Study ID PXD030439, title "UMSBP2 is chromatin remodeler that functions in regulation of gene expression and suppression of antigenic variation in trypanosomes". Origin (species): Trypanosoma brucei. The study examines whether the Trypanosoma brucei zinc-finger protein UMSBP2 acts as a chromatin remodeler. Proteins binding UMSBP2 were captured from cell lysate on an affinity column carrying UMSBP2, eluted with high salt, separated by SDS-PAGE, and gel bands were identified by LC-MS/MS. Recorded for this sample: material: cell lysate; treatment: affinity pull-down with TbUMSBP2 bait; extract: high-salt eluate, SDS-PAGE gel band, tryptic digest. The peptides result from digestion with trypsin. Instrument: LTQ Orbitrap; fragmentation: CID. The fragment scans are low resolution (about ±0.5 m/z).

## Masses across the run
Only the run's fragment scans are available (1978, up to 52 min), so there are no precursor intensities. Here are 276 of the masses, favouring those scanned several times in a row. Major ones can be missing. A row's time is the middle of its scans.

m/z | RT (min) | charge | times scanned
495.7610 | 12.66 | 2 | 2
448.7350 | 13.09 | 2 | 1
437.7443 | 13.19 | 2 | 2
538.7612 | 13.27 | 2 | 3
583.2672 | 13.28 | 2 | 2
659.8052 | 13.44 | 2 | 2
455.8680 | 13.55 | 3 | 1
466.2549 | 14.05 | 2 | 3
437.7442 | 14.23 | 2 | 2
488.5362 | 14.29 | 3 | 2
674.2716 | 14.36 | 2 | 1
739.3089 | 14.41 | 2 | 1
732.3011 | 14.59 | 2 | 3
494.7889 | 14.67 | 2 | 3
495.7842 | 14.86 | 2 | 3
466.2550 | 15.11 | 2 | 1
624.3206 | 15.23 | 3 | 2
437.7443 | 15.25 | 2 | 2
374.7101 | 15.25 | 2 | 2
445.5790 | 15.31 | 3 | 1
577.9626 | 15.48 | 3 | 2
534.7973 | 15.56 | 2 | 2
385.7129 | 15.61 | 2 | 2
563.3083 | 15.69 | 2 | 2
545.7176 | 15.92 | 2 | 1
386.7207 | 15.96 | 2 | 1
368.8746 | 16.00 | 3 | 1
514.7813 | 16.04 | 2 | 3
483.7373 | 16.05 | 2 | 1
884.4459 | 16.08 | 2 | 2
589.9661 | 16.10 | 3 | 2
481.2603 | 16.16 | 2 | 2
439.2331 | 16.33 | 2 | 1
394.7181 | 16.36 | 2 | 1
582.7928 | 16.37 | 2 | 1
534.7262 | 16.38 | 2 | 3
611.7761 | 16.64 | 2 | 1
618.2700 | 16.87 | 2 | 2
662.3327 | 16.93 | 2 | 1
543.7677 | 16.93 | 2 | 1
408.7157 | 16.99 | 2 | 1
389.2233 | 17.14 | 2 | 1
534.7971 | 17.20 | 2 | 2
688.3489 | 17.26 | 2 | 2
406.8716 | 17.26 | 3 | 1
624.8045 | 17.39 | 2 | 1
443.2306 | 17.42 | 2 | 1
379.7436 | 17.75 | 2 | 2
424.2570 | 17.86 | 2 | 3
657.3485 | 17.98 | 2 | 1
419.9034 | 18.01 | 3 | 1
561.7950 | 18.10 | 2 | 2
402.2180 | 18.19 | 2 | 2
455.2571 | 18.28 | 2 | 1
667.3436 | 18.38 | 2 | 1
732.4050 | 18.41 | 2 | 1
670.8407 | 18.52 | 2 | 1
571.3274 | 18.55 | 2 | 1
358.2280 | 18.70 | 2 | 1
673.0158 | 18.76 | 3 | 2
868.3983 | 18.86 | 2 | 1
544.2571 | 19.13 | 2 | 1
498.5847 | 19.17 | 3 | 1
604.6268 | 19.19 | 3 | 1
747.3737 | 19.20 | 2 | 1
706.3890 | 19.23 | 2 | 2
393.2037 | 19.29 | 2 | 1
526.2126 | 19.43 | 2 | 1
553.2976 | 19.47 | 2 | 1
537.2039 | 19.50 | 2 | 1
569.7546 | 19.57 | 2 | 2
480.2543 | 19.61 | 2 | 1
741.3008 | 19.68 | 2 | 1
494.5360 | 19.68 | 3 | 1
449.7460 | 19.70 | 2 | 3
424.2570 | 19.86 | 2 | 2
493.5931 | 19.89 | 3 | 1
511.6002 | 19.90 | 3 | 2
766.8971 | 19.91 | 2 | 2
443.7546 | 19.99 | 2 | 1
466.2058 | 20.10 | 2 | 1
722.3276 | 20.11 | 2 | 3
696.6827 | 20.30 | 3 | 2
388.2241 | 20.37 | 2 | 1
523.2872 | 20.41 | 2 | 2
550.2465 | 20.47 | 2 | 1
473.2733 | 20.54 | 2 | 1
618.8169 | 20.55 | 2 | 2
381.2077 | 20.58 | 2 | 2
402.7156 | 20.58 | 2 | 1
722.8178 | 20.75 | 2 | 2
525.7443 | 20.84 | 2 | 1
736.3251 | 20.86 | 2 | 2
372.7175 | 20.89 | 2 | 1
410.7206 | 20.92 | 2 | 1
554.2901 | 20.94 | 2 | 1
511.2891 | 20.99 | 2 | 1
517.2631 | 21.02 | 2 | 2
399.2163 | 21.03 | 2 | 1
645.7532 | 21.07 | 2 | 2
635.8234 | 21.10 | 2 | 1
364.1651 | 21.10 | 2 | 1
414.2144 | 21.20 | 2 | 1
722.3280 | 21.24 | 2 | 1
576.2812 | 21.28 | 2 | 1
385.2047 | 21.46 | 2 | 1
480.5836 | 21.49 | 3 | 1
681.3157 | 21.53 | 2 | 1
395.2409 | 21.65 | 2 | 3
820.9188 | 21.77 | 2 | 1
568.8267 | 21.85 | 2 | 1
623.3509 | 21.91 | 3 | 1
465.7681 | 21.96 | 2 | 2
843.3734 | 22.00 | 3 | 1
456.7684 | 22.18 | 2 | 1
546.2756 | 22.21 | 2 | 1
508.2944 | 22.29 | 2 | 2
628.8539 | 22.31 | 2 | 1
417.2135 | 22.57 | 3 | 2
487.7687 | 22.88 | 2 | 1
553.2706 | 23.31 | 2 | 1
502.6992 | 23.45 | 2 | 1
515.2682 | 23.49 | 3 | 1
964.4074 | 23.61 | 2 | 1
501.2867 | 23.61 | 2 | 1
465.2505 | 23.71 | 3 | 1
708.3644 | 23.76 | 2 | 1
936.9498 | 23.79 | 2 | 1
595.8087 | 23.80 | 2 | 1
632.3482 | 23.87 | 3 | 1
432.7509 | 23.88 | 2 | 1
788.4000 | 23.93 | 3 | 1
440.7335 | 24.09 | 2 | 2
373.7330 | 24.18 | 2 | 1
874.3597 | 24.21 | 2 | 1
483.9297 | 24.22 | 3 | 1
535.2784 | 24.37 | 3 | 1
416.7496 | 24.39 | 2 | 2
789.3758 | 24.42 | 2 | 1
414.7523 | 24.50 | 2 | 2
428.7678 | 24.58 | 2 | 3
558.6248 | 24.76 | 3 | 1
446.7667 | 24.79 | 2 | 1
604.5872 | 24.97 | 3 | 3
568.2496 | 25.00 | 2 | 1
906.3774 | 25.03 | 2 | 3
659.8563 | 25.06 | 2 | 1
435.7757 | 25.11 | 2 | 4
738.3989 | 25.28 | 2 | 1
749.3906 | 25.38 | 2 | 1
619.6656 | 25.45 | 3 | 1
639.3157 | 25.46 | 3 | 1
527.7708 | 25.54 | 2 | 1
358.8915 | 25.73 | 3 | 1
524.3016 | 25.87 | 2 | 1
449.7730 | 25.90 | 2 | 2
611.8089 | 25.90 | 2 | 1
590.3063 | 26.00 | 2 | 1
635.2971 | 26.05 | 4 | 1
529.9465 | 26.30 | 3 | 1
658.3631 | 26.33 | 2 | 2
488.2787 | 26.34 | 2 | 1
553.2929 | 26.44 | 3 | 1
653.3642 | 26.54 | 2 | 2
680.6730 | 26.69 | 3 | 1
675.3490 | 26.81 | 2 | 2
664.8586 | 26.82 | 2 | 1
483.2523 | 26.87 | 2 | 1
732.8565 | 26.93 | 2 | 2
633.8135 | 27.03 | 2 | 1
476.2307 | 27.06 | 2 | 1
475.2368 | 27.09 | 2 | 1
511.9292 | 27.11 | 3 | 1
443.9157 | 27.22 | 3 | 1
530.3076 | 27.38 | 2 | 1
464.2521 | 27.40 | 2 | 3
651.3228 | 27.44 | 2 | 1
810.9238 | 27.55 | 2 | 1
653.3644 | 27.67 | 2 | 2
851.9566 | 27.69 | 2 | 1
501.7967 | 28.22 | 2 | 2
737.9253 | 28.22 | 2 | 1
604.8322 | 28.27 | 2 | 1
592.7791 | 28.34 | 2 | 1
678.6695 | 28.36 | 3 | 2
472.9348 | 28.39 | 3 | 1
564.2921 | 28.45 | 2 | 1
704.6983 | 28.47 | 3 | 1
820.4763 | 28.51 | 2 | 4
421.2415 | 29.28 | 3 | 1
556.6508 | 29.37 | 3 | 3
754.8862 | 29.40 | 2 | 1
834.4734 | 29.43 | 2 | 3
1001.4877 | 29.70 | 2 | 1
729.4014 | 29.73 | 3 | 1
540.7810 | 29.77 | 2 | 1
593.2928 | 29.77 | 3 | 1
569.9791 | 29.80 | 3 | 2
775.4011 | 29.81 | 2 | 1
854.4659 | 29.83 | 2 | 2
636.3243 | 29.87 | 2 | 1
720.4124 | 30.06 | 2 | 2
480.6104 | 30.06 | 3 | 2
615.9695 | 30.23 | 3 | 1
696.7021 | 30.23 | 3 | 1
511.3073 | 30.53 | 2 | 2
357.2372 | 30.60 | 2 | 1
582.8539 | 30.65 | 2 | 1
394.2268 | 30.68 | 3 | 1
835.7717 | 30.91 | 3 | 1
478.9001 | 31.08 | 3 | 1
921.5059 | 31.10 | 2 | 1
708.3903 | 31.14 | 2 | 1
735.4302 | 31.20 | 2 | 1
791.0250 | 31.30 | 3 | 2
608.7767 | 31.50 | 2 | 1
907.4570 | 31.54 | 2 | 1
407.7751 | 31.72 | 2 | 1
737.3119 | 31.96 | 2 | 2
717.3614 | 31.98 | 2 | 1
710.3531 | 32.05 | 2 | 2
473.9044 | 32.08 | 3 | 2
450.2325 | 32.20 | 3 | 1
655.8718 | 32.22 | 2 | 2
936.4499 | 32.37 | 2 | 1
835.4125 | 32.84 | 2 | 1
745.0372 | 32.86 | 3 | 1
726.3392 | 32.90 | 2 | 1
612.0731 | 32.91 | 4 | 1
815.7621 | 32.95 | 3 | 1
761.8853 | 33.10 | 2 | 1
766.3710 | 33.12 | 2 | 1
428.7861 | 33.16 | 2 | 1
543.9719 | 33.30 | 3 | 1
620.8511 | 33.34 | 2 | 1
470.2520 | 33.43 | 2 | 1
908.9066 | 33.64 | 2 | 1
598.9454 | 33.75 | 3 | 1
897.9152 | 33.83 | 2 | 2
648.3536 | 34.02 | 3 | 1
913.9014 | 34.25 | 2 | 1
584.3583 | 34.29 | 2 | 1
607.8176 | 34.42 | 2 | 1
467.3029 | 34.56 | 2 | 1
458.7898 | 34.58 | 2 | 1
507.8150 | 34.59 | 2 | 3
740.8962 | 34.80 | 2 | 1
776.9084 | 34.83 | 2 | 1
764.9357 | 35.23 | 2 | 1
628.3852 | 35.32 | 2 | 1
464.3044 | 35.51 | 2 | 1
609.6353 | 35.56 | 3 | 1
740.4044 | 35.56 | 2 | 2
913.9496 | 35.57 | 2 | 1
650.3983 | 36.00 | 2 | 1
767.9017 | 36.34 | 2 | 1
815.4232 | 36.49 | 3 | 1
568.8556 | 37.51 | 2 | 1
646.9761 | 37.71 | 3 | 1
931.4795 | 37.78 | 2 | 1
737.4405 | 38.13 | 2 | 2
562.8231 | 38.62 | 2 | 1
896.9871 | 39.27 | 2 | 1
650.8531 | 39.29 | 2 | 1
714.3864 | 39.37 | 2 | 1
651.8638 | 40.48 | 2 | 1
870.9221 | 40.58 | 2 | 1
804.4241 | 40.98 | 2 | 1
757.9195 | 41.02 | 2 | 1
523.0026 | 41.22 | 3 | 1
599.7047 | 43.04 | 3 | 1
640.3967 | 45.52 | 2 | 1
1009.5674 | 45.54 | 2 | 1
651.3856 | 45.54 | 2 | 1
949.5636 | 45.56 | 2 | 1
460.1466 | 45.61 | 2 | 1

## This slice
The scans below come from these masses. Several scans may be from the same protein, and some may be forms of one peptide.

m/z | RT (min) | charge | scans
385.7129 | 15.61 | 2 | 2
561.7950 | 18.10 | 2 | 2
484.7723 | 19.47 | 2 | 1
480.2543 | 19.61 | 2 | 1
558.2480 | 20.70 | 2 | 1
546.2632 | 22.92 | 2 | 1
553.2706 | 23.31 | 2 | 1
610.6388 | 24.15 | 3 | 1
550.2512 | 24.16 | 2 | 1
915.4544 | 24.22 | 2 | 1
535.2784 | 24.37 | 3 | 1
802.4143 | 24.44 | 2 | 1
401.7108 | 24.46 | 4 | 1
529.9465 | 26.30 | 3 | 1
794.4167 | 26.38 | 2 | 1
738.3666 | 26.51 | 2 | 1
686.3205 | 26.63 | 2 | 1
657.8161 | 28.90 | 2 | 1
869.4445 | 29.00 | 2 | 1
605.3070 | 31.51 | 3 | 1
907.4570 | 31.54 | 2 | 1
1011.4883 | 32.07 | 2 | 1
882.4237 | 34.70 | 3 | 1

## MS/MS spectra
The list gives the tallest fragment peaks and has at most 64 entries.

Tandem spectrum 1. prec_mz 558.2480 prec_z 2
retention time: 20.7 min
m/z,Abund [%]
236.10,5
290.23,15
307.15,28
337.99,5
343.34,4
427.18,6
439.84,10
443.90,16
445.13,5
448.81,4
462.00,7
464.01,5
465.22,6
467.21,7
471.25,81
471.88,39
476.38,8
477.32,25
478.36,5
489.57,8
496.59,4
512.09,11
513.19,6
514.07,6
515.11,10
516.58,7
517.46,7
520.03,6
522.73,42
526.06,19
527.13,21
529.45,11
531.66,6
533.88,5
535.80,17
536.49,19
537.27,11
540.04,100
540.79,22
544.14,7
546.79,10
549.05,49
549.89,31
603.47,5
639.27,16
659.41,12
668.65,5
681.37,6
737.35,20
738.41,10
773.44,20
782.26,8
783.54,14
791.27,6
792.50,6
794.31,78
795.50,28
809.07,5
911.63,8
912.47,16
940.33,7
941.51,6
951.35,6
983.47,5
Candidate: SSM[+15.9949]GPYGLC[+57.0215]K, high
Ions assigned: {"307.15": "y(2)+", "477.32": "y(4)+", "737.35": "y(6)+", "794.31": "y(7)+", "471.25": "y(8)++", "639.27": "b(6)+", "791.27": "b(8)-H2O+", "951.35": "b(9)-H2O+", "549.05": "precursor-H2O++", "478.36": "y(4)+ 13C", "738.41": "y(6)+ 13C", "795.50": "y(7)+ 13C"}

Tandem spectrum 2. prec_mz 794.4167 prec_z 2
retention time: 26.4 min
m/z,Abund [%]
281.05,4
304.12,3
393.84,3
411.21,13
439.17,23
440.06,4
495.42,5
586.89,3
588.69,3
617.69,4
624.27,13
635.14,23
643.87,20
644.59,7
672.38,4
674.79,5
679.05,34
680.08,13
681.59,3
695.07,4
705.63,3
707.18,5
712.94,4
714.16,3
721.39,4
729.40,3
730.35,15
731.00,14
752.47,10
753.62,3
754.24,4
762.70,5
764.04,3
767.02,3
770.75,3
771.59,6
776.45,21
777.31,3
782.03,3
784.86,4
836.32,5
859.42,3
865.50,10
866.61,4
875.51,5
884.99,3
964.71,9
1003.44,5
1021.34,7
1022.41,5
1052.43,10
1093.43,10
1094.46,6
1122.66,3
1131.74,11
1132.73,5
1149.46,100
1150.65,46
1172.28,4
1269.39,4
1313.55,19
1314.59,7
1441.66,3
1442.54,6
Candidate: MGLHPSEIVEGYKK, high
Ions assigned: {"495.42": "y(4)+", "624.27": "y(5)+", "836.32": "y(7)+", "1052.43": "y(9)+", "1149.46": "y(10)+", "643.87": "y(11)++", "439.17": "b(4)+", "752.47": "b(7)+", "865.50": "b(8)+", "1093.43": "b(10)+", "1313.55": "b(12)+", "1441.66": "b(13)+", "411.21": "a(4)+", "440.06": "b(4)+ 13C", "753.62": "b(7)+ 13C", "866.61": "b(8)+ 13C", "1094.46": "b(10)+ 13C", "1150.65": "y(10)+ 13C", "1314.59": "b(12)+ 13C"}

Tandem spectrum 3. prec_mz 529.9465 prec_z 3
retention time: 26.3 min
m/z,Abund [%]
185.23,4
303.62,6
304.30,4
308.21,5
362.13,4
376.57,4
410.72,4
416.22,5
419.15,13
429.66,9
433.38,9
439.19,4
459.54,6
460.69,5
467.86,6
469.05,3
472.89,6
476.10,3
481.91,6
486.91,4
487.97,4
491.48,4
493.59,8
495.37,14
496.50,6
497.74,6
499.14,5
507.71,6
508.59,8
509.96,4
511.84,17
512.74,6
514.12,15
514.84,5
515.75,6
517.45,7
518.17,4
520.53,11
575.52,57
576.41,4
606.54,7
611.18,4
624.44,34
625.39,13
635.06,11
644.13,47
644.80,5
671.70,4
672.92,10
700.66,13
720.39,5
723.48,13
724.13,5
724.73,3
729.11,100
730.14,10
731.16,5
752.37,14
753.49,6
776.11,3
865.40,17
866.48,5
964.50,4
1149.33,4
Same neutral mass as scan 2, in a different charge state and at about the same time. Shared peaks include scan 2's b(4)+, b(7)+, b(8)+, y(4)+, y(5)+ and y(11)++.
Candidate: MGLHPSEIVEGYKK, high
Ions assigned: {"495.37": "y(4)+", "624.44": "y(5)+", "723.48": "y(6)+", "419.15": "y(7)++", "575.52": "y(10)++", "644.13": "y(11)++", "429.66": "y(11)+++", "700.66": "y(12)++", "729.11": "y(13)++", "439.19": "b(4)+", "752.37": "b(7)+", "865.40": "b(8)+", "433.38": "b(8)++", "964.50": "b(9)+", "635.06": "y(11)-H2O++", "496.50": "y(4)+ 13C", "625.39": "y(5)+ 13C", "753.49": "b(7)+ 13C", "866.48": "b(8)+ 13C"}

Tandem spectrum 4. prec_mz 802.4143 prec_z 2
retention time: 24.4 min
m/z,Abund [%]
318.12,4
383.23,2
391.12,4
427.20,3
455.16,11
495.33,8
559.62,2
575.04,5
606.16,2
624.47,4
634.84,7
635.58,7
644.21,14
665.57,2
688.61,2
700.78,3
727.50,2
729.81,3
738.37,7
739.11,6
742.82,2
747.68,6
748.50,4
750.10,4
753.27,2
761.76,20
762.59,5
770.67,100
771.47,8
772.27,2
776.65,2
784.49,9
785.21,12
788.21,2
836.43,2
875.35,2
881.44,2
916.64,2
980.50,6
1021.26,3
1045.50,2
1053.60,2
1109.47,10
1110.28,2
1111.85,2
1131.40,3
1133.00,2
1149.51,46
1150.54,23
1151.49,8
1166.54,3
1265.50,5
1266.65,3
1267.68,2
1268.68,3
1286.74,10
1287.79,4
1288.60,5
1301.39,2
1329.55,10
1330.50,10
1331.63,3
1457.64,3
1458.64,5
Relative to scan 2, this peptide measures about 16.00 Da heavier. Shared peaks include that scan's y(4)+, y(5)+, y(7)+, y(10)+ and y(11)++. Shifted by that mass: scan 2's b(4)+ to 455.16, b(8)+ to 881.44, b(10)+ to 1109.47, b(12)+ to 1329.55, b(13)+ to 1457.64.
Candidate: M[+15.9949]GLHPSEIVEGYKK, high
Ions assigned: {"495.33": "y(4)+", "624.47": "y(5)+", "836.43": "y(7)+", "1149.51": "y(10)+", "1286.74": "y(11)+", "644.21": "y(11)++", "318.12": "b(3)+", "455.16": "b(4)+", "881.44": "b(8)+", "980.50": "b(9)+", "1109.47": "b(10)+", "1166.54": "b(11)+", "1329.55": "b(12)+", "1457.64": "b(13)+", "1268.68": "y(11)-H2O+", "427.20": "a(4)+", "1110.28": "b(10)+ 13C", "1150.54": "y(10)+ 13C", "1287.79": "y(11)+ 13C", "1330.50": "b(12)+ 13C"}

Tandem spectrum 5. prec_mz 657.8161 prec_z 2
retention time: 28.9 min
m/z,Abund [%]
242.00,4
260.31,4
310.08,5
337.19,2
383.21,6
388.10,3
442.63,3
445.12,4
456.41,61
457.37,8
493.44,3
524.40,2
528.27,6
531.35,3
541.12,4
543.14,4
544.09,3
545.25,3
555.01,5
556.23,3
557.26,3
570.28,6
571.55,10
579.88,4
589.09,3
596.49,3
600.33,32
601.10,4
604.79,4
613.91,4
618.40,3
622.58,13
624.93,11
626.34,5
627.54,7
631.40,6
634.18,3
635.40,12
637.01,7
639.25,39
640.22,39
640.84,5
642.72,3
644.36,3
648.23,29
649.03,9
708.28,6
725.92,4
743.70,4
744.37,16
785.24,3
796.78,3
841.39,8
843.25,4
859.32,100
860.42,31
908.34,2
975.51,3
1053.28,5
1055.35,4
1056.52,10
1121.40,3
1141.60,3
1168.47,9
Candidate: DGSTFVDDPVIK plus a sodium ion in place of a proton (+21.982 Da), site not determined, fairly high
Ions assigned: {"456.41": "y(4)+", "571.55": "y(5)+", "708.28": "y(6)+", "600.33": "y(11)++", "744.37": "b(7)+", "859.32": "b(8)+", "1168.47": "b(11)+", "841.39": "b(8)-H2O+", "457.37": "y(4)+ 13C", "860.42": "b(8)+ 13C"}

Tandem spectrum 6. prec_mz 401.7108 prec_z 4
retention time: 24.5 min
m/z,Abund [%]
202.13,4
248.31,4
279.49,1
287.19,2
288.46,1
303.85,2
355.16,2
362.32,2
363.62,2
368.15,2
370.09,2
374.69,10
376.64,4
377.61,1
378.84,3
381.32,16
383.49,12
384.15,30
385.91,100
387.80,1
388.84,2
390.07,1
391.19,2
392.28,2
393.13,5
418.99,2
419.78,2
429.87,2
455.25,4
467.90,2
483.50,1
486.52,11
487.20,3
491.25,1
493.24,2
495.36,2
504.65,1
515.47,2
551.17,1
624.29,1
Candidate: M[+15.9949]GLHPSEIVEGYKK, high
Ions assigned: {"248.31": "y(4)++", "362.32": "y(6)++", "384.15": "y(10)+++", "486.52": "y(13)+++", "455.25": "b(4)+"}

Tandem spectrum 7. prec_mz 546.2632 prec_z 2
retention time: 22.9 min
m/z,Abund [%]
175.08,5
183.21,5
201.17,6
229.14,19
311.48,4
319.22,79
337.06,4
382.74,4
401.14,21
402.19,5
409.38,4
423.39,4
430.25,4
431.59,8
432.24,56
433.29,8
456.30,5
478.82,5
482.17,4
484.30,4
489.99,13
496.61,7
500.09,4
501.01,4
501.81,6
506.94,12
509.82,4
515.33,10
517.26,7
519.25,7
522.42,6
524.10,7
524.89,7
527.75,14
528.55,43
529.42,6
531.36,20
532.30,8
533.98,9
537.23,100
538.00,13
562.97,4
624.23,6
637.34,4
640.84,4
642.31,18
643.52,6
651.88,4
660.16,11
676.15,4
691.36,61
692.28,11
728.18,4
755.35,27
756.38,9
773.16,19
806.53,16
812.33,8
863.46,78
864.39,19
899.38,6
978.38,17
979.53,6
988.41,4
Candidate: LDGDC[+57.0215]VLGSR, high
Ions assigned: {"175.08": "y(1)+", "319.22": "y(3)+", "432.24": "y(4)+", "531.36": "y(5)+", "691.36": "y(6)+", "806.53": "y(7)+", "863.46": "y(8)+", "978.38": "y(9)+", "489.99": "y(9)++", "229.14": "b(2)+", "401.14": "b(4)+", "660.16": "b(6)+", "642.31": "b(6)-H2O+", "755.35": "b(7)-H2O+", "812.33": "b(8)-H2O+", "899.38": "b(9)-H2O+", "201.17": "a(2)+", "537.23": "precursor-H2O++", "402.19": "b(4)+ 13C", "433.29": "y(4)+ 13C", "532.30": "y(5)+ 13C", "692.28": "y(6)+ 13C", "756.38": "b(7)-H2O+ 13C", "864.39": "y(8)+ 13C", "979.53": "y(9)+ 13C"}

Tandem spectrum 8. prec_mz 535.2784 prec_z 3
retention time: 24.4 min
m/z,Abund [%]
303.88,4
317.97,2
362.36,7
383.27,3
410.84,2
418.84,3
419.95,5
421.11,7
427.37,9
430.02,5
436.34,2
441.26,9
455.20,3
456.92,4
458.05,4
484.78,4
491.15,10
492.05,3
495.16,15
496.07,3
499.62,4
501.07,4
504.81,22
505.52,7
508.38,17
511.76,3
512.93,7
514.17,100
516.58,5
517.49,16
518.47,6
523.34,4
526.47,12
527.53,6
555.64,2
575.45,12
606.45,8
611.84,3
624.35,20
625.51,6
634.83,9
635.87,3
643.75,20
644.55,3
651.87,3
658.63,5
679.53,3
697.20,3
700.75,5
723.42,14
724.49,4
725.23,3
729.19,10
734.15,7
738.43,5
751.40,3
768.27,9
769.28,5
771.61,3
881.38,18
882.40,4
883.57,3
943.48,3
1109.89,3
The same neutral mass as scan 4, at another charge and at about the same time. The peaks in common include scan 4's b(4)+, b(8)+, y(4)+, y(5)+ and y(11)++.
Candidate: M[+15.9949]GLHPSEIVEGYKK, high
Ions assigned: {"495.16": "y(4)+", "624.35": "y(5)+", "723.42": "y(6)+", "418.84": "y(7)++", "575.45": "y(10)++", "643.75": "y(11)++", "455.20": "b(4)+", "768.27": "b(7)+", "881.38": "b(8)+", "441.26": "b(8)++", "491.15": "b(9)++", "634.83": "y(11)-H2O++", "729.19": "y(13)++ or b(13)++", "496.07": "y(4)+ 13C", "625.51": "y(5)+ 13C", "724.49": "y(6)+ 13C", "769.28": "b(7)+ 13C", "882.40": "b(8)+ 13C"}

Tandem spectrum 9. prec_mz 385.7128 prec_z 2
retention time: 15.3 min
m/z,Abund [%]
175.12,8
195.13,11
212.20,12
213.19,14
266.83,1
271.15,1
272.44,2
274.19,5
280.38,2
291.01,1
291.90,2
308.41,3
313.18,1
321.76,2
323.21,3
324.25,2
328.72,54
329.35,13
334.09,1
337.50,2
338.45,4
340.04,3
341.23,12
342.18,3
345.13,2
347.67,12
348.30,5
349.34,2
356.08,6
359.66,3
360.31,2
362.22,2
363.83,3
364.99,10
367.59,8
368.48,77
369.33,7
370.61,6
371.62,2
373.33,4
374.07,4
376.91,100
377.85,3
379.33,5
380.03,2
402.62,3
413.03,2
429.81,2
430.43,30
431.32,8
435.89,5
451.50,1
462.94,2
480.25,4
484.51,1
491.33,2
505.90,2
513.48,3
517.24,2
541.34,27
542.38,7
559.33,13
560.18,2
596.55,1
Candidate: NPEGVVR, high
Ions assigned: {"175.12": "y(1)+", "274.19": "y(2)+", "373.33": "y(3)+", "430.43": "y(4)+", "559.33": "y(5)+", "328.72": "y(6)++", "212.20": "b(2)+", "341.23": "b(3)+", "541.34": "y(5)-H2O+", "195.13": "b(2)-NH3+", "323.21": "b(3)-H2O+", "480.25": "b(5)-NH3+", "376.91": "precursor-H2O++", "431.32": "y(4)+ 13C", "560.18": "y(5)+ 13C"}

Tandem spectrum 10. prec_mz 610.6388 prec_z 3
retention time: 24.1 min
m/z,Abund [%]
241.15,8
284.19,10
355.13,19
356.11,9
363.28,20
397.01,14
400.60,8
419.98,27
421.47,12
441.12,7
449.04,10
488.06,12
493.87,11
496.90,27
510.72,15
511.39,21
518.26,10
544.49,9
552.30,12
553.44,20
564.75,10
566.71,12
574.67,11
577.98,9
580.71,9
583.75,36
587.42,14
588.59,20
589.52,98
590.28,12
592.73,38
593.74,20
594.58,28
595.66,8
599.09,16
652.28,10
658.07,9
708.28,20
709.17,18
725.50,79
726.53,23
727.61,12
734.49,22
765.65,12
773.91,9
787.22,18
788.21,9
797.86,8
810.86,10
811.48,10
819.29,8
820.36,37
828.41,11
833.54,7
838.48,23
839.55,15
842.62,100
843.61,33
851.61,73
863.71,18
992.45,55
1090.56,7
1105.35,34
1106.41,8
Candidate: KEEEAM[+15.9949]EEIITNIHK, high
Ions assigned: {"284.19": "y(2)+", "511.39": "y(4)+", "725.50": "y(6)+", "838.48": "y(7)+", "419.98": "y(7)++", "658.07": "y(11)++", "787.22": "y(13)++", "851.61": "y(14)++", "587.42": "b(5)+", "734.49": "b(6)+", "992.45": "b(8)+", "496.90": "b(8)++", "1105.35": "b(9)+", "553.44": "b(9)++", "773.91": "b(13)++", "842.62": "b(14)++", "241.15": "b(2)-NH3+", "544.49": "b(9)-H2O++", "833.54": "b(14)-H2O++", "726.53": "y(6)+ 13C", "839.55": "y(7)+ 13C", "1106.41": "b(9)+ 13C"}

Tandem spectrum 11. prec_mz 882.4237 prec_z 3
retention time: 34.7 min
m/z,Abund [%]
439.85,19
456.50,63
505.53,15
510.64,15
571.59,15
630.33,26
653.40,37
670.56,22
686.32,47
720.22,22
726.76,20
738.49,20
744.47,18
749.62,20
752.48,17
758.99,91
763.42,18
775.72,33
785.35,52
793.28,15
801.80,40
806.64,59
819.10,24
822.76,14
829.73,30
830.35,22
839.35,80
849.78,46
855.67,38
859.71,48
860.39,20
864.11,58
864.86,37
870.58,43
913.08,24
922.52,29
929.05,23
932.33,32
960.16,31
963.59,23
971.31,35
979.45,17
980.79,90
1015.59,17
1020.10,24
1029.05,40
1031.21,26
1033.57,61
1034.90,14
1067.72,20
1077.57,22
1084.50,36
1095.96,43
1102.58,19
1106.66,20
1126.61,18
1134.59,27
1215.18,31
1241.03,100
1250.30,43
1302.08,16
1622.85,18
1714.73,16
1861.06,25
Candidate: [+42.0106]-SFM[+15.9949]QTGPASM[+15.9949]LKDGSTFVDDPVIK, fairly high
Ions assigned: {"456.50": "y(4)+", "686.32": "y(6)+", "785.35": "y(7)+", "932.33": "y(8)+", "1033.57": "y(9)+", "839.35": "y(23)+++", "653.40": "b(5)+", "439.85": "b(8)++", "763.42": "b(14)++", "806.64": "b(15)++", "980.79": "b(18)++", "1095.96": "b(20)++", "1250.30": "b(23)++", "1015.59": "y(9)-H2O+", "860.39": "b(8)-H2O+", "1029.05": "b(19)-H2O++", "1241.03": "b(23)-H2O++", "1102.58": "y(10)-H2O+ or y(21)-H2O++"}

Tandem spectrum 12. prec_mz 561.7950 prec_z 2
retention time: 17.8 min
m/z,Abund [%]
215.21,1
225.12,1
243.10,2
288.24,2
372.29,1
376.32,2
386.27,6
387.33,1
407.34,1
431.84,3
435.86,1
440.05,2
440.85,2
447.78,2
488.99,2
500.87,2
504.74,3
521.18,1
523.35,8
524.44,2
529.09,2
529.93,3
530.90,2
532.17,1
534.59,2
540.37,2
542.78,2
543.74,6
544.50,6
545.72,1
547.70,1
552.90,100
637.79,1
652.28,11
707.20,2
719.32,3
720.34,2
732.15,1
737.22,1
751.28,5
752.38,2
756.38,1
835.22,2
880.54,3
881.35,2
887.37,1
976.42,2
Candidate: ELEVEHPAAK, high
Ions assigned: {"386.27": "y(4)+", "523.35": "y(5)+", "652.28": "y(6)+", "751.28": "y(7)+", "376.32": "y(7)++", "880.54": "y(8)+", "431.84": "y(8)-H2O++", "719.32": "b(6)-H2O+", "552.90": "precursor-H2O++", "387.33": "y(4)+ 13C", "524.44": "y(5)+ 13C", "752.38": "y(7)+ 13C", "881.35": "y(8)+ 13C"}

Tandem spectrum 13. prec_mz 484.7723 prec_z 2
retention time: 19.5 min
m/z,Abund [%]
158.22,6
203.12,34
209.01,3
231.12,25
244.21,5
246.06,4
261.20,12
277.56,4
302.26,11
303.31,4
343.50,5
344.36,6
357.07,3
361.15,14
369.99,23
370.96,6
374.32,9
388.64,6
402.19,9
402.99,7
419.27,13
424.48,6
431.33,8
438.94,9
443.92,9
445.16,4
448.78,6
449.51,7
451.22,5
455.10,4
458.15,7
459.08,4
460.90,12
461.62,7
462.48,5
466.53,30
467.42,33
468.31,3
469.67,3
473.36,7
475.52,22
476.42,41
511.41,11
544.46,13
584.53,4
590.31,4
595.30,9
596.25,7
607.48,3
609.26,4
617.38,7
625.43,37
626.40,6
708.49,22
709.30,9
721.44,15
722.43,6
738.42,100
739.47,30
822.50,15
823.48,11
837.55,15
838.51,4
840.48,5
Candidate: MVINHLNK, high
Ions assigned: {"261.20": "y(2)+", "374.32": "y(3)+", "511.41": "y(4)+", "625.43": "y(5)+", "738.42": "y(6)+", "369.99": "y(6)++", "837.55": "y(7)+", "419.27": "y(7)++", "231.12": "b(2)+", "344.36": "b(3)+", "595.30": "b(5)+", "708.49": "b(6)+", "822.50": "b(7)+", "244.21": "y(2)-NH3+", "721.44": "y(6)-NH3+", "203.12": "a(2)+", "626.40": "y(5)+ 13C", "709.30": "b(6)+ 13C", "722.43": "y(6)-NH3+ 13C", "739.47": "y(6)+ 13C", "838.51": "y(7)+ 13C"}

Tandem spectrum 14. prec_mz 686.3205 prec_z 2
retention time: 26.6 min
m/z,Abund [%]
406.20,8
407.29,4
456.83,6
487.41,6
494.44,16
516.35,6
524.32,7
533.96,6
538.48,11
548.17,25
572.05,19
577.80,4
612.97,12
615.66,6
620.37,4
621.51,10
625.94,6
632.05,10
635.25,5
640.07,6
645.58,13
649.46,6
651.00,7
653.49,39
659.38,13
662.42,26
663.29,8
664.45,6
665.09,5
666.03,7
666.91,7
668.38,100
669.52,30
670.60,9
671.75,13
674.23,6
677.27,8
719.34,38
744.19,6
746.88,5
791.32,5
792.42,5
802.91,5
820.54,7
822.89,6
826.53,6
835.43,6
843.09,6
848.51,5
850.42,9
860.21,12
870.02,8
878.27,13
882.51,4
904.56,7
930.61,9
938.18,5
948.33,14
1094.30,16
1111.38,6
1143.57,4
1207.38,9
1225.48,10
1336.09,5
Candidate: [+42.0106]-SFM[+15.9949]QTGPASM[+15.9949]LK, high
Ions assigned: {"494.44": "y(4)+", "662.42": "y(6)+", "719.34": "y(7)+", "820.54": "y(8)+", "653.49": "b(5)+", "878.27": "b(8)+", "1225.48": "b(11)+", "612.97": "y(11)-H2O++", "406.20": "b(3)-H2O+", "635.25": "b(5)-H2O+", "860.21": "b(8)-H2O+", "1094.30": "b(10)-H2O+", "1207.38": "b(11)-H2O+", "524.32": "a(4)+", "850.42": "a(8)+", "548.17": "y(5)-NH3+ or y(10)++", "948.33": "y(9)+ or b(9)-NH3+", "677.27": "precursor-H2O++", "663.29": "y(6)+ 13C"}

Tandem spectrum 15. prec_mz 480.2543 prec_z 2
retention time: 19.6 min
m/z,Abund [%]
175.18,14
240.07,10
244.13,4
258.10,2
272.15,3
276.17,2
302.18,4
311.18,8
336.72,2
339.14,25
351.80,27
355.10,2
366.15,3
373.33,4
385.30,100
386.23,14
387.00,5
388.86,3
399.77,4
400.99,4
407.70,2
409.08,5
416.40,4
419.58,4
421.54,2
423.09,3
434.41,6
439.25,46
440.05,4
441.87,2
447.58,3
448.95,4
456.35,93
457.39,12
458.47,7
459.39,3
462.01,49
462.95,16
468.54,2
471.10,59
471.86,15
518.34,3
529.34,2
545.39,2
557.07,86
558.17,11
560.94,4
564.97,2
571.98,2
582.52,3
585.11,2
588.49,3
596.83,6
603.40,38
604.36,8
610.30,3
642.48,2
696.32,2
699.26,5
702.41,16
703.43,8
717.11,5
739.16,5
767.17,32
Candidate: EQVM[+15.9949]APIR, fairly high
Ions assigned: {"175.18": "y(1)+", "385.30": "y(3)+", "456.35": "y(4)+", "603.40": "y(5)+", "702.41": "y(6)+", "351.80": "y(6)++", "258.10": "b(2)+", "240.07": "b(2)-H2O+", "339.14": "b(3)-H2O+", "471.10": "precursor-H2O++", "386.23": "y(3)+ 13C", "457.39": "y(4)+ 13C", "604.36": "y(5)+ 13C", "703.43": "y(6)+ 13C"}

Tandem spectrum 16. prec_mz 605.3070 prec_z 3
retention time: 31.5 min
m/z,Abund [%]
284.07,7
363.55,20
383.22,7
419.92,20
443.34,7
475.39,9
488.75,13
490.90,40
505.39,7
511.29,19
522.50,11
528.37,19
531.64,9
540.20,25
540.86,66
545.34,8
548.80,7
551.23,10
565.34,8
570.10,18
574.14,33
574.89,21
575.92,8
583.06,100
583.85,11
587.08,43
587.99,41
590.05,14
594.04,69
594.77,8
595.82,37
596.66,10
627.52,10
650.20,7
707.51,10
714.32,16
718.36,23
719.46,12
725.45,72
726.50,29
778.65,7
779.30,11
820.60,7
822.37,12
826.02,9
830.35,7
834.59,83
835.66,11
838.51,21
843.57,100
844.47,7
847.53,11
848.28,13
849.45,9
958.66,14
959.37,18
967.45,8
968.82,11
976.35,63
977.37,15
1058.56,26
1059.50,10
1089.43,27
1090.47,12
Relative to scan 10, this peptide measures about 16.00 Da lighter. Recurring here: that scan's y(2)+, y(4)+, y(6)+, y(7)+ and y(7)++. Moved by the same mass, divided by the ion's charge: scan 10's b(6)+ to 718.36, b(8)+ to 976.35, b(8)++ to 488.75, b(9)+ to 1089.43, b(9)++ to 545.34.
Candidate: KEEEAMEEIITNIHK, high
Ions assigned: {"284.07": "y(2)+", "511.29": "y(4)+", "725.45": "y(6)+", "838.51": "y(7)+", "419.92": "y(7)++", "967.45": "y(8)+", "548.80": "y(9)++", "714.32": "y(12)++", "843.57": "y(14)++", "718.36": "b(6)+", "976.35": "b(8)+", "488.75": "b(8)++", "1089.43": "b(9)+", "545.34": "b(9)++", "834.59": "b(14)++", "475.39": "y(8)-H2O++", "830.35": "b(7)-NH3+", "719.46": "b(6)+ 13C", "726.50": "y(6)+ 13C", "977.37": "b(8)+ 13C", "1090.47": "b(9)+ 13C"}

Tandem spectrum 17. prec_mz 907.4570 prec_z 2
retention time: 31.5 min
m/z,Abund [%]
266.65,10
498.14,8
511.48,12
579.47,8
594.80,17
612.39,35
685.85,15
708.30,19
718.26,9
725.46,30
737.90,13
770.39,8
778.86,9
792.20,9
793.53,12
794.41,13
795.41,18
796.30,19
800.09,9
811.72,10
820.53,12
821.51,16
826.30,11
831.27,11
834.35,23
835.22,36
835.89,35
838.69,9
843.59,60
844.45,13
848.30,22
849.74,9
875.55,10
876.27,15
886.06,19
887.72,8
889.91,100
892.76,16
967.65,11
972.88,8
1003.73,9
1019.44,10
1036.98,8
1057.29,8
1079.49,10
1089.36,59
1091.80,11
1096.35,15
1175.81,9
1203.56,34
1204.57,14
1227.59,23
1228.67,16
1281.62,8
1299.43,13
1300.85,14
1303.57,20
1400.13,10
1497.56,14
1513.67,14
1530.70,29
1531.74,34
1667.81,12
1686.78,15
The same neutral mass as scan 16, in a different charge state and at about the same time. Recurring here: scan 16's b(6)+, b(9)+, y(4)+, y(6)+, y(7)+, y(8)+ and y(14)++.
Candidate: KEEEAMEEIITNIHK, high
Ions assigned: {"511.48": "y(4)+", "612.39": "y(5)+", "725.46": "y(6)+", "838.69": "y(7)+", "967.65": "y(8)+", "1096.35": "y(9)+", "1227.59": "y(10)+", "778.86": "y(13)++", "843.59": "y(14)++", "718.26": "b(6)+", "1089.36": "b(9)+", "1303.57": "b(11)+", "1530.70": "b(13)+", "1667.81": "b(14)+", "708.30": "y(6)-NH3+", "820.53": "y(7)-H2O+", "821.51": "y(7)-NH3+", "1079.49": "y(9)-NH3+", "1281.62": "y(11)-NH3+", "498.14": "b(4)-H2O+", "1513.67": "b(13)-NH3+", "834.35": "b(14)++ or y(14)-H2O++", "1228.67": "y(10)+ 13C", "1531.74": "b(13)+ 13C"}

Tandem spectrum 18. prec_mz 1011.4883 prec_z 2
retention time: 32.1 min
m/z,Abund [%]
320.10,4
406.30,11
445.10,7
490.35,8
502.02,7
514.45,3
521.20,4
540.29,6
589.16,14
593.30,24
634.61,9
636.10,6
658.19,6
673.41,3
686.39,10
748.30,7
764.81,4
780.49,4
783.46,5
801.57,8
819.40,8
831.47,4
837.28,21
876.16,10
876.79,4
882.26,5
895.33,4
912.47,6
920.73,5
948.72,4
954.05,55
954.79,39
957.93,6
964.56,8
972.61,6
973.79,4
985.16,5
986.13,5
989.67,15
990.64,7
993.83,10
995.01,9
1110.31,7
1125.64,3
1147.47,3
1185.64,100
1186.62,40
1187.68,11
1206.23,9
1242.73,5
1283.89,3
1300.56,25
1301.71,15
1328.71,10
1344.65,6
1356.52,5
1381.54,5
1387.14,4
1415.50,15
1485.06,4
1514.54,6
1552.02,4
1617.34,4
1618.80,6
Candidate: DGSTFVDDPVIKNIDAC[+57.0215]R, high
Ions assigned: {"406.30": "y(3)+", "521.20": "y(4)+", "748.30": "y(6)+", "876.16": "y(7)+", "989.67": "y(8)+", "1185.64": "y(10)+", "593.30": "y(10)++", "1300.56": "y(11)+", "1415.50": "y(12)+", "831.47": "y(14)++", "954.05": "y(17)++", "837.28": "b(8)+", "972.61": "y(8)-NH3+", "490.35": "b(5)-H2O+", "589.16": "b(6)-H2O+", "819.40": "b(8)-H2O+", "973.79": "y(8)-NH3+ 13C", "990.64": "y(8)+ 13C", "1186.62": "y(10)+ 13C", "1301.71": "y(11)+ 13C"}

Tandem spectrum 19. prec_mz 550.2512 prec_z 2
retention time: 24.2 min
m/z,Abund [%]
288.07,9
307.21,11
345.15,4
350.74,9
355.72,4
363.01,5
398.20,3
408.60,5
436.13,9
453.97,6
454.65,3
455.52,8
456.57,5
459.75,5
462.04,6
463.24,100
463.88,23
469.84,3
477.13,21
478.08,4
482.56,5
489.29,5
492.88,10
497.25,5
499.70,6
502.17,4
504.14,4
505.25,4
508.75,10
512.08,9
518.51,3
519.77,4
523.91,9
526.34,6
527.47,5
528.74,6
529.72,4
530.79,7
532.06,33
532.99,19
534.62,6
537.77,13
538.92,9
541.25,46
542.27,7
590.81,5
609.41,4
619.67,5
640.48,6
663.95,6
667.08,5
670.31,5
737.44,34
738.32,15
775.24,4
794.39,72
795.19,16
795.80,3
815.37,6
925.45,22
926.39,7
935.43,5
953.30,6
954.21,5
Against scan 1, the neutral mass is about 15.99 Da lighter. Shared peaks include that scan's y(2)+, y(4)+, y(6)+ and y(7)+. Shifted by that mass, divided by the ion's charge: scan 1's y(8)++ to 463.24.
Candidate: SSMGPYGLC[+57.0215]K, high
Ions assigned: {"307.21": "y(2)+", "477.13": "y(4)+", "737.44": "y(6)+", "794.39": "y(7)+", "925.45": "y(8)+", "463.24": "y(8)++", "288.07": "b(3)-H2O+", "345.15": "b(4)-H2O+", "935.43": "b(9)-H2O+", "541.25": "precursor-H2O++", "478.08": "y(4)+ 13C", "738.32": "y(6)+ 13C", "795.19": "y(7)+ 13C", "926.39": "y(8)+ 13C"}

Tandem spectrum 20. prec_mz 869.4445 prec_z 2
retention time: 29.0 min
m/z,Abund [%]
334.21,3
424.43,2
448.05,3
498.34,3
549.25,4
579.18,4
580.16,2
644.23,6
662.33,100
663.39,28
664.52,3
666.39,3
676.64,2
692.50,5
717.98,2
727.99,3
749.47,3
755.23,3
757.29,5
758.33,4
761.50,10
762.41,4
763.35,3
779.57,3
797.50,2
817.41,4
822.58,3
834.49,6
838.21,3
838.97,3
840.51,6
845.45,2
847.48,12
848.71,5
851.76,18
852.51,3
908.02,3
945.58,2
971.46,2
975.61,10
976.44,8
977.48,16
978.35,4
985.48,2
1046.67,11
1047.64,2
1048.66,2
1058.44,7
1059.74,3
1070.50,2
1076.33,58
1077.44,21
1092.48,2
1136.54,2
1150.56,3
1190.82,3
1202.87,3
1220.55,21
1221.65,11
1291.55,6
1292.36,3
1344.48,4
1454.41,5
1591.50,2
Candidate: IAVYAC[+71.0371]AVDVPSTETK, fairly high
Ions assigned: {"662.33": "y(6)+", "761.50": "y(7)+", "975.61": "y(9)+", "1046.67": "y(10)+", "1220.55": "y(11)+", "1291.55": "y(12)+", "727.99": "y(13)++", "692.50": "b(6)+", "977.48": "b(9)+", "1076.33": "b(10)+", "644.23": "y(6)-H2O+", "1058.44": "b(10)-H2O+", "834.49": "a(8)+", "663.39": "y(6)+ 13C", "762.41": "y(7)+ 13C", "976.44": "y(9)+ 13C", "978.35": "b(9)+ 13C", "1047.64": "y(10)+ 13C", "1077.44": "b(10)+ 13C", "1221.65": "y(11)+ 13C", "1292.36": "y(12)+ 13C"}

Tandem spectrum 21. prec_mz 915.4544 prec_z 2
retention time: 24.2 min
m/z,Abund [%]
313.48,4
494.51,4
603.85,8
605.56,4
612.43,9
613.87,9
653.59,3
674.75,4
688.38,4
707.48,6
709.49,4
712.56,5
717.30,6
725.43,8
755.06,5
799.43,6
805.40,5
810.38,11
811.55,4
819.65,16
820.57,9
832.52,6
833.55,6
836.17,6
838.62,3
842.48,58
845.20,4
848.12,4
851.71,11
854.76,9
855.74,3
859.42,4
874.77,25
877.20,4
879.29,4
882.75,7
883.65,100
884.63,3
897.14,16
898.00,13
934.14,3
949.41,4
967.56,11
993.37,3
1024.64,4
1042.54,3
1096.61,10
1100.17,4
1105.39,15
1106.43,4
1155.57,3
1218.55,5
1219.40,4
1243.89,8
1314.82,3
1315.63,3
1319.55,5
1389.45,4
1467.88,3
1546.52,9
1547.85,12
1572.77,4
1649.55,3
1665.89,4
The same neutral mass as scan 10, in a different charge state and at about the same time. The peaks in common include scan 10's b(9)+, y(6)+, y(7)+ and y(14)++.
Candidate: KEEEAM[+15.9949]EEIITNIHK, high
Ions assigned: {"612.43": "y(5)+", "725.43": "y(6)+", "838.62": "y(7)+", "967.56": "y(8)+", "1096.61": "y(9)+", "1243.89": "y(10)+", "1314.82": "y(11)+", "1572.77": "y(13)+", "851.71": "y(14)++", "1105.39": "b(9)+", "1218.55": "b(10)+", "1319.55": "b(11)+", "1546.52": "b(13)+", "707.48": "y(6)-H2O+", "949.41": "y(8)-H2O+", "717.30": "b(6)-NH3+", "845.20": "b(7)-H2O+", "1665.89": "b(14)-H2O+", "842.48": "b(14)++ or y(14)-H2O++", "1106.43": "b(9)+ 13C", "1219.40": "b(10)+ 13C", "1315.63": "y(11)+ 13C"}

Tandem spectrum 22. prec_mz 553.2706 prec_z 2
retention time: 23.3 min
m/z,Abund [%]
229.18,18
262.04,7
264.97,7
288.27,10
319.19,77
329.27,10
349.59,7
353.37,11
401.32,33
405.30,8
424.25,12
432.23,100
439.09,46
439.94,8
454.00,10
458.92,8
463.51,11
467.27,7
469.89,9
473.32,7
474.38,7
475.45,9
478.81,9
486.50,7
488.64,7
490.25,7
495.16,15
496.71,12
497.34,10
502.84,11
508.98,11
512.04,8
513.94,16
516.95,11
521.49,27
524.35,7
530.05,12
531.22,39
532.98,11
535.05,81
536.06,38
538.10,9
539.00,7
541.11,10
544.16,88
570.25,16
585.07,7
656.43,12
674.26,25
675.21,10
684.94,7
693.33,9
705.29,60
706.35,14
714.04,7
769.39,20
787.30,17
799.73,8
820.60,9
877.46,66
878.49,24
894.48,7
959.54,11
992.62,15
Against scan 7, the neutral mass is about 14.01 Da heavier. Shared peaks include that scan's b(2)+, b(4)+, y(3)+, y(4)+ and y(5)+. Shifted by that mass: that scan's b(6)+ to 674.26, y(6)+ to 705.29, y(7)+ to 820.60, y(8)+ to 877.46, y(9)+ to 992.62.
Candidate: LDGDC[+71.0371]VLGSR, fairly high
Ions assigned: {"262.04": "y(2)+", "319.19": "y(3)+", "432.23": "y(4)+", "531.22": "y(5)+", "705.29": "y(6)+", "353.37": "y(6)++", "820.60": "y(7)+", "877.46": "y(8)+", "439.09": "y(8)++", "992.62": "y(9)+", "496.71": "y(9)++", "229.18": "b(2)+", "401.32": "b(4)+", "674.26": "b(6)+", "787.30": "b(7)+", "769.39": "b(7)-H2O+", "544.16": "precursor-H2O++", "675.21": "b(6)+ 13C", "706.35": "y(6)+ 13C", "878.49": "y(8)+ 13C"}

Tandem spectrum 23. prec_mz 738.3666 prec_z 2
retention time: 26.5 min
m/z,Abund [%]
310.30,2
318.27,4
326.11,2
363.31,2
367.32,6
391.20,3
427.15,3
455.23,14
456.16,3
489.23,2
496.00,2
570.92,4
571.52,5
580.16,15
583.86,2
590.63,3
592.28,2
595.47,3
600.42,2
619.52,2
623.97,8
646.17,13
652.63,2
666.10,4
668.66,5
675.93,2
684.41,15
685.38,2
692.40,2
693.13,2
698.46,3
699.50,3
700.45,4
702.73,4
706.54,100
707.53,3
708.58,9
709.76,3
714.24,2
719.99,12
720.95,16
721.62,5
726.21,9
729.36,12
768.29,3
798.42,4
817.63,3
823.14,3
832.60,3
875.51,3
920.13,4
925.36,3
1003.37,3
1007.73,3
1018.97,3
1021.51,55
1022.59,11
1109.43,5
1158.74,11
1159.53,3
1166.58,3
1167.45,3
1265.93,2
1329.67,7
Against scan 8, the neutral mass is about 128.09 Da lighter. Recurring here: that scan's b(4)+ and b(7)+. Shifted by that mass, divided by the ion's charge: scan 8's y(4)+ to 367.32 (y(3)+ here), y(6)+ to 595.47 (y(5)+ here), y(11)++ to 580.16 (y(10)++ here).
Candidate: M[+15.9949]GLHPSEIVEGYK, high
Ions assigned: {"310.30": "y(2)+", "367.32": "y(3)+", "595.47": "y(5)+", "708.58": "y(6)+", "1021.51": "y(9)+", "1158.74": "y(10)+", "580.16": "y(10)++", "318.27": "b(3)+", "455.23": "b(4)+", "768.29": "b(7)+", "1166.58": "b(11)+", "1329.67": "b(12)+", "427.15": "a(4)+", "729.36": "precursor-H2O++", "456.16": "b(4)+ 13C", "709.76": "y(6)+ 13C", "1022.59": "y(9)+ 13C"}

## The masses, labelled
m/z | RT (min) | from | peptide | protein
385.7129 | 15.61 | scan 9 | NPEGVVR | CCT-theta (Q38AE5)
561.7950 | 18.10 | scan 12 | ELEVEHPAAK | CCT-theta (Q38AE5)
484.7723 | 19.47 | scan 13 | MVINHLNK | CCT-theta (Q38AE5)
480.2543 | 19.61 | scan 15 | EQVM[+15.9949]APIR | CCT-theta (Q38AE5)
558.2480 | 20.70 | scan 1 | SSM[+15.9949]GPYGLC[+57.0215]K | CCT-theta (Q38AE5)
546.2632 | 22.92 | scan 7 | LDGDC[+57.0215]VLGSR | CCT-theta (Q38AE5)
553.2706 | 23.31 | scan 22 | LDGDC[+71.0371]VLGSR | CCT-theta (Q38AE5)
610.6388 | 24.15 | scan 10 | KEEEAM[+15.9949]EEIITNIHK | CCT-theta (Q38AE5)
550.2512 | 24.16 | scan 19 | SSMGPYGLC[+57.0215]K | CCT-theta (Q38AE5)
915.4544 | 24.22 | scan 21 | KEEEAM[+15.9949]EEIITNIHK | CCT-theta (Q38AE5)
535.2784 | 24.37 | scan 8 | M[+15.9949]GLHPSEIVEGYKK | CCT-theta (Q38AE5)
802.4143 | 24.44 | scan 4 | M[+15.9949]GLHPSEIVEGYKK | CCT-theta (Q38AE5)
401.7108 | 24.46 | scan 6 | M[+15.9949]GLHPSEIVEGYKK | CCT-theta (Q38AE5)
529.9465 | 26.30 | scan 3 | MGLHPSEIVEGYKK | CCT-theta (Q38AE5)
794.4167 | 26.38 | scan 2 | MGLHPSEIVEGYKK | CCT-theta (Q38AE5)
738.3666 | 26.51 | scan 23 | M[+15.9949]GLHPSEIVEGYK | CCT-theta (Q38AE5)
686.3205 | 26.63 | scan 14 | [+42.0106]-SFM[+15.9949]QTGPASM[+15.9949]LK | CCT-theta (Q38AE5)
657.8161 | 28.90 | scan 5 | DGSTFVDDPVIK + a sodium ion in place of a proton (+21.982 Da) (site open) | CCT-theta (Q38AE5)
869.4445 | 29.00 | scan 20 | IAVYAC[+71.0371]AVDVPSTETK | CCT-theta (Q38AE5)
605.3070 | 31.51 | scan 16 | KEEEAMEEIITNIHK | CCT-theta (Q38AE5)
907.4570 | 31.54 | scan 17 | KEEEAMEEIITNIHK | CCT-theta (Q38AE5)
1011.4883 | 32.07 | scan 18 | DGSTFVDDPVIKNIDAC[+57.0215]R | CCT-theta (Q38AE5)
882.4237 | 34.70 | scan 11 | [+42.0106]-SFM[+15.9949]QTGPASM[+15.9949]LKDGSTFVDDPVIK | CCT-theta (Q38AE5)

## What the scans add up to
- Scans 1, 2, 3, 4, 5, 6, 7, 8, 9, 10, 11, 12, 13, 14, 15, 16, 17, 18, 19, 20, 21, 22 and 23: 14 peptides of CCT-theta (Tb10.6k15.2330, Q38AE5). These scans cover residues 2-31, 39-56, 69-78, 115-128, 152-159, 202-211, 221-227, 234-249 and 266-280 of its 537 residues.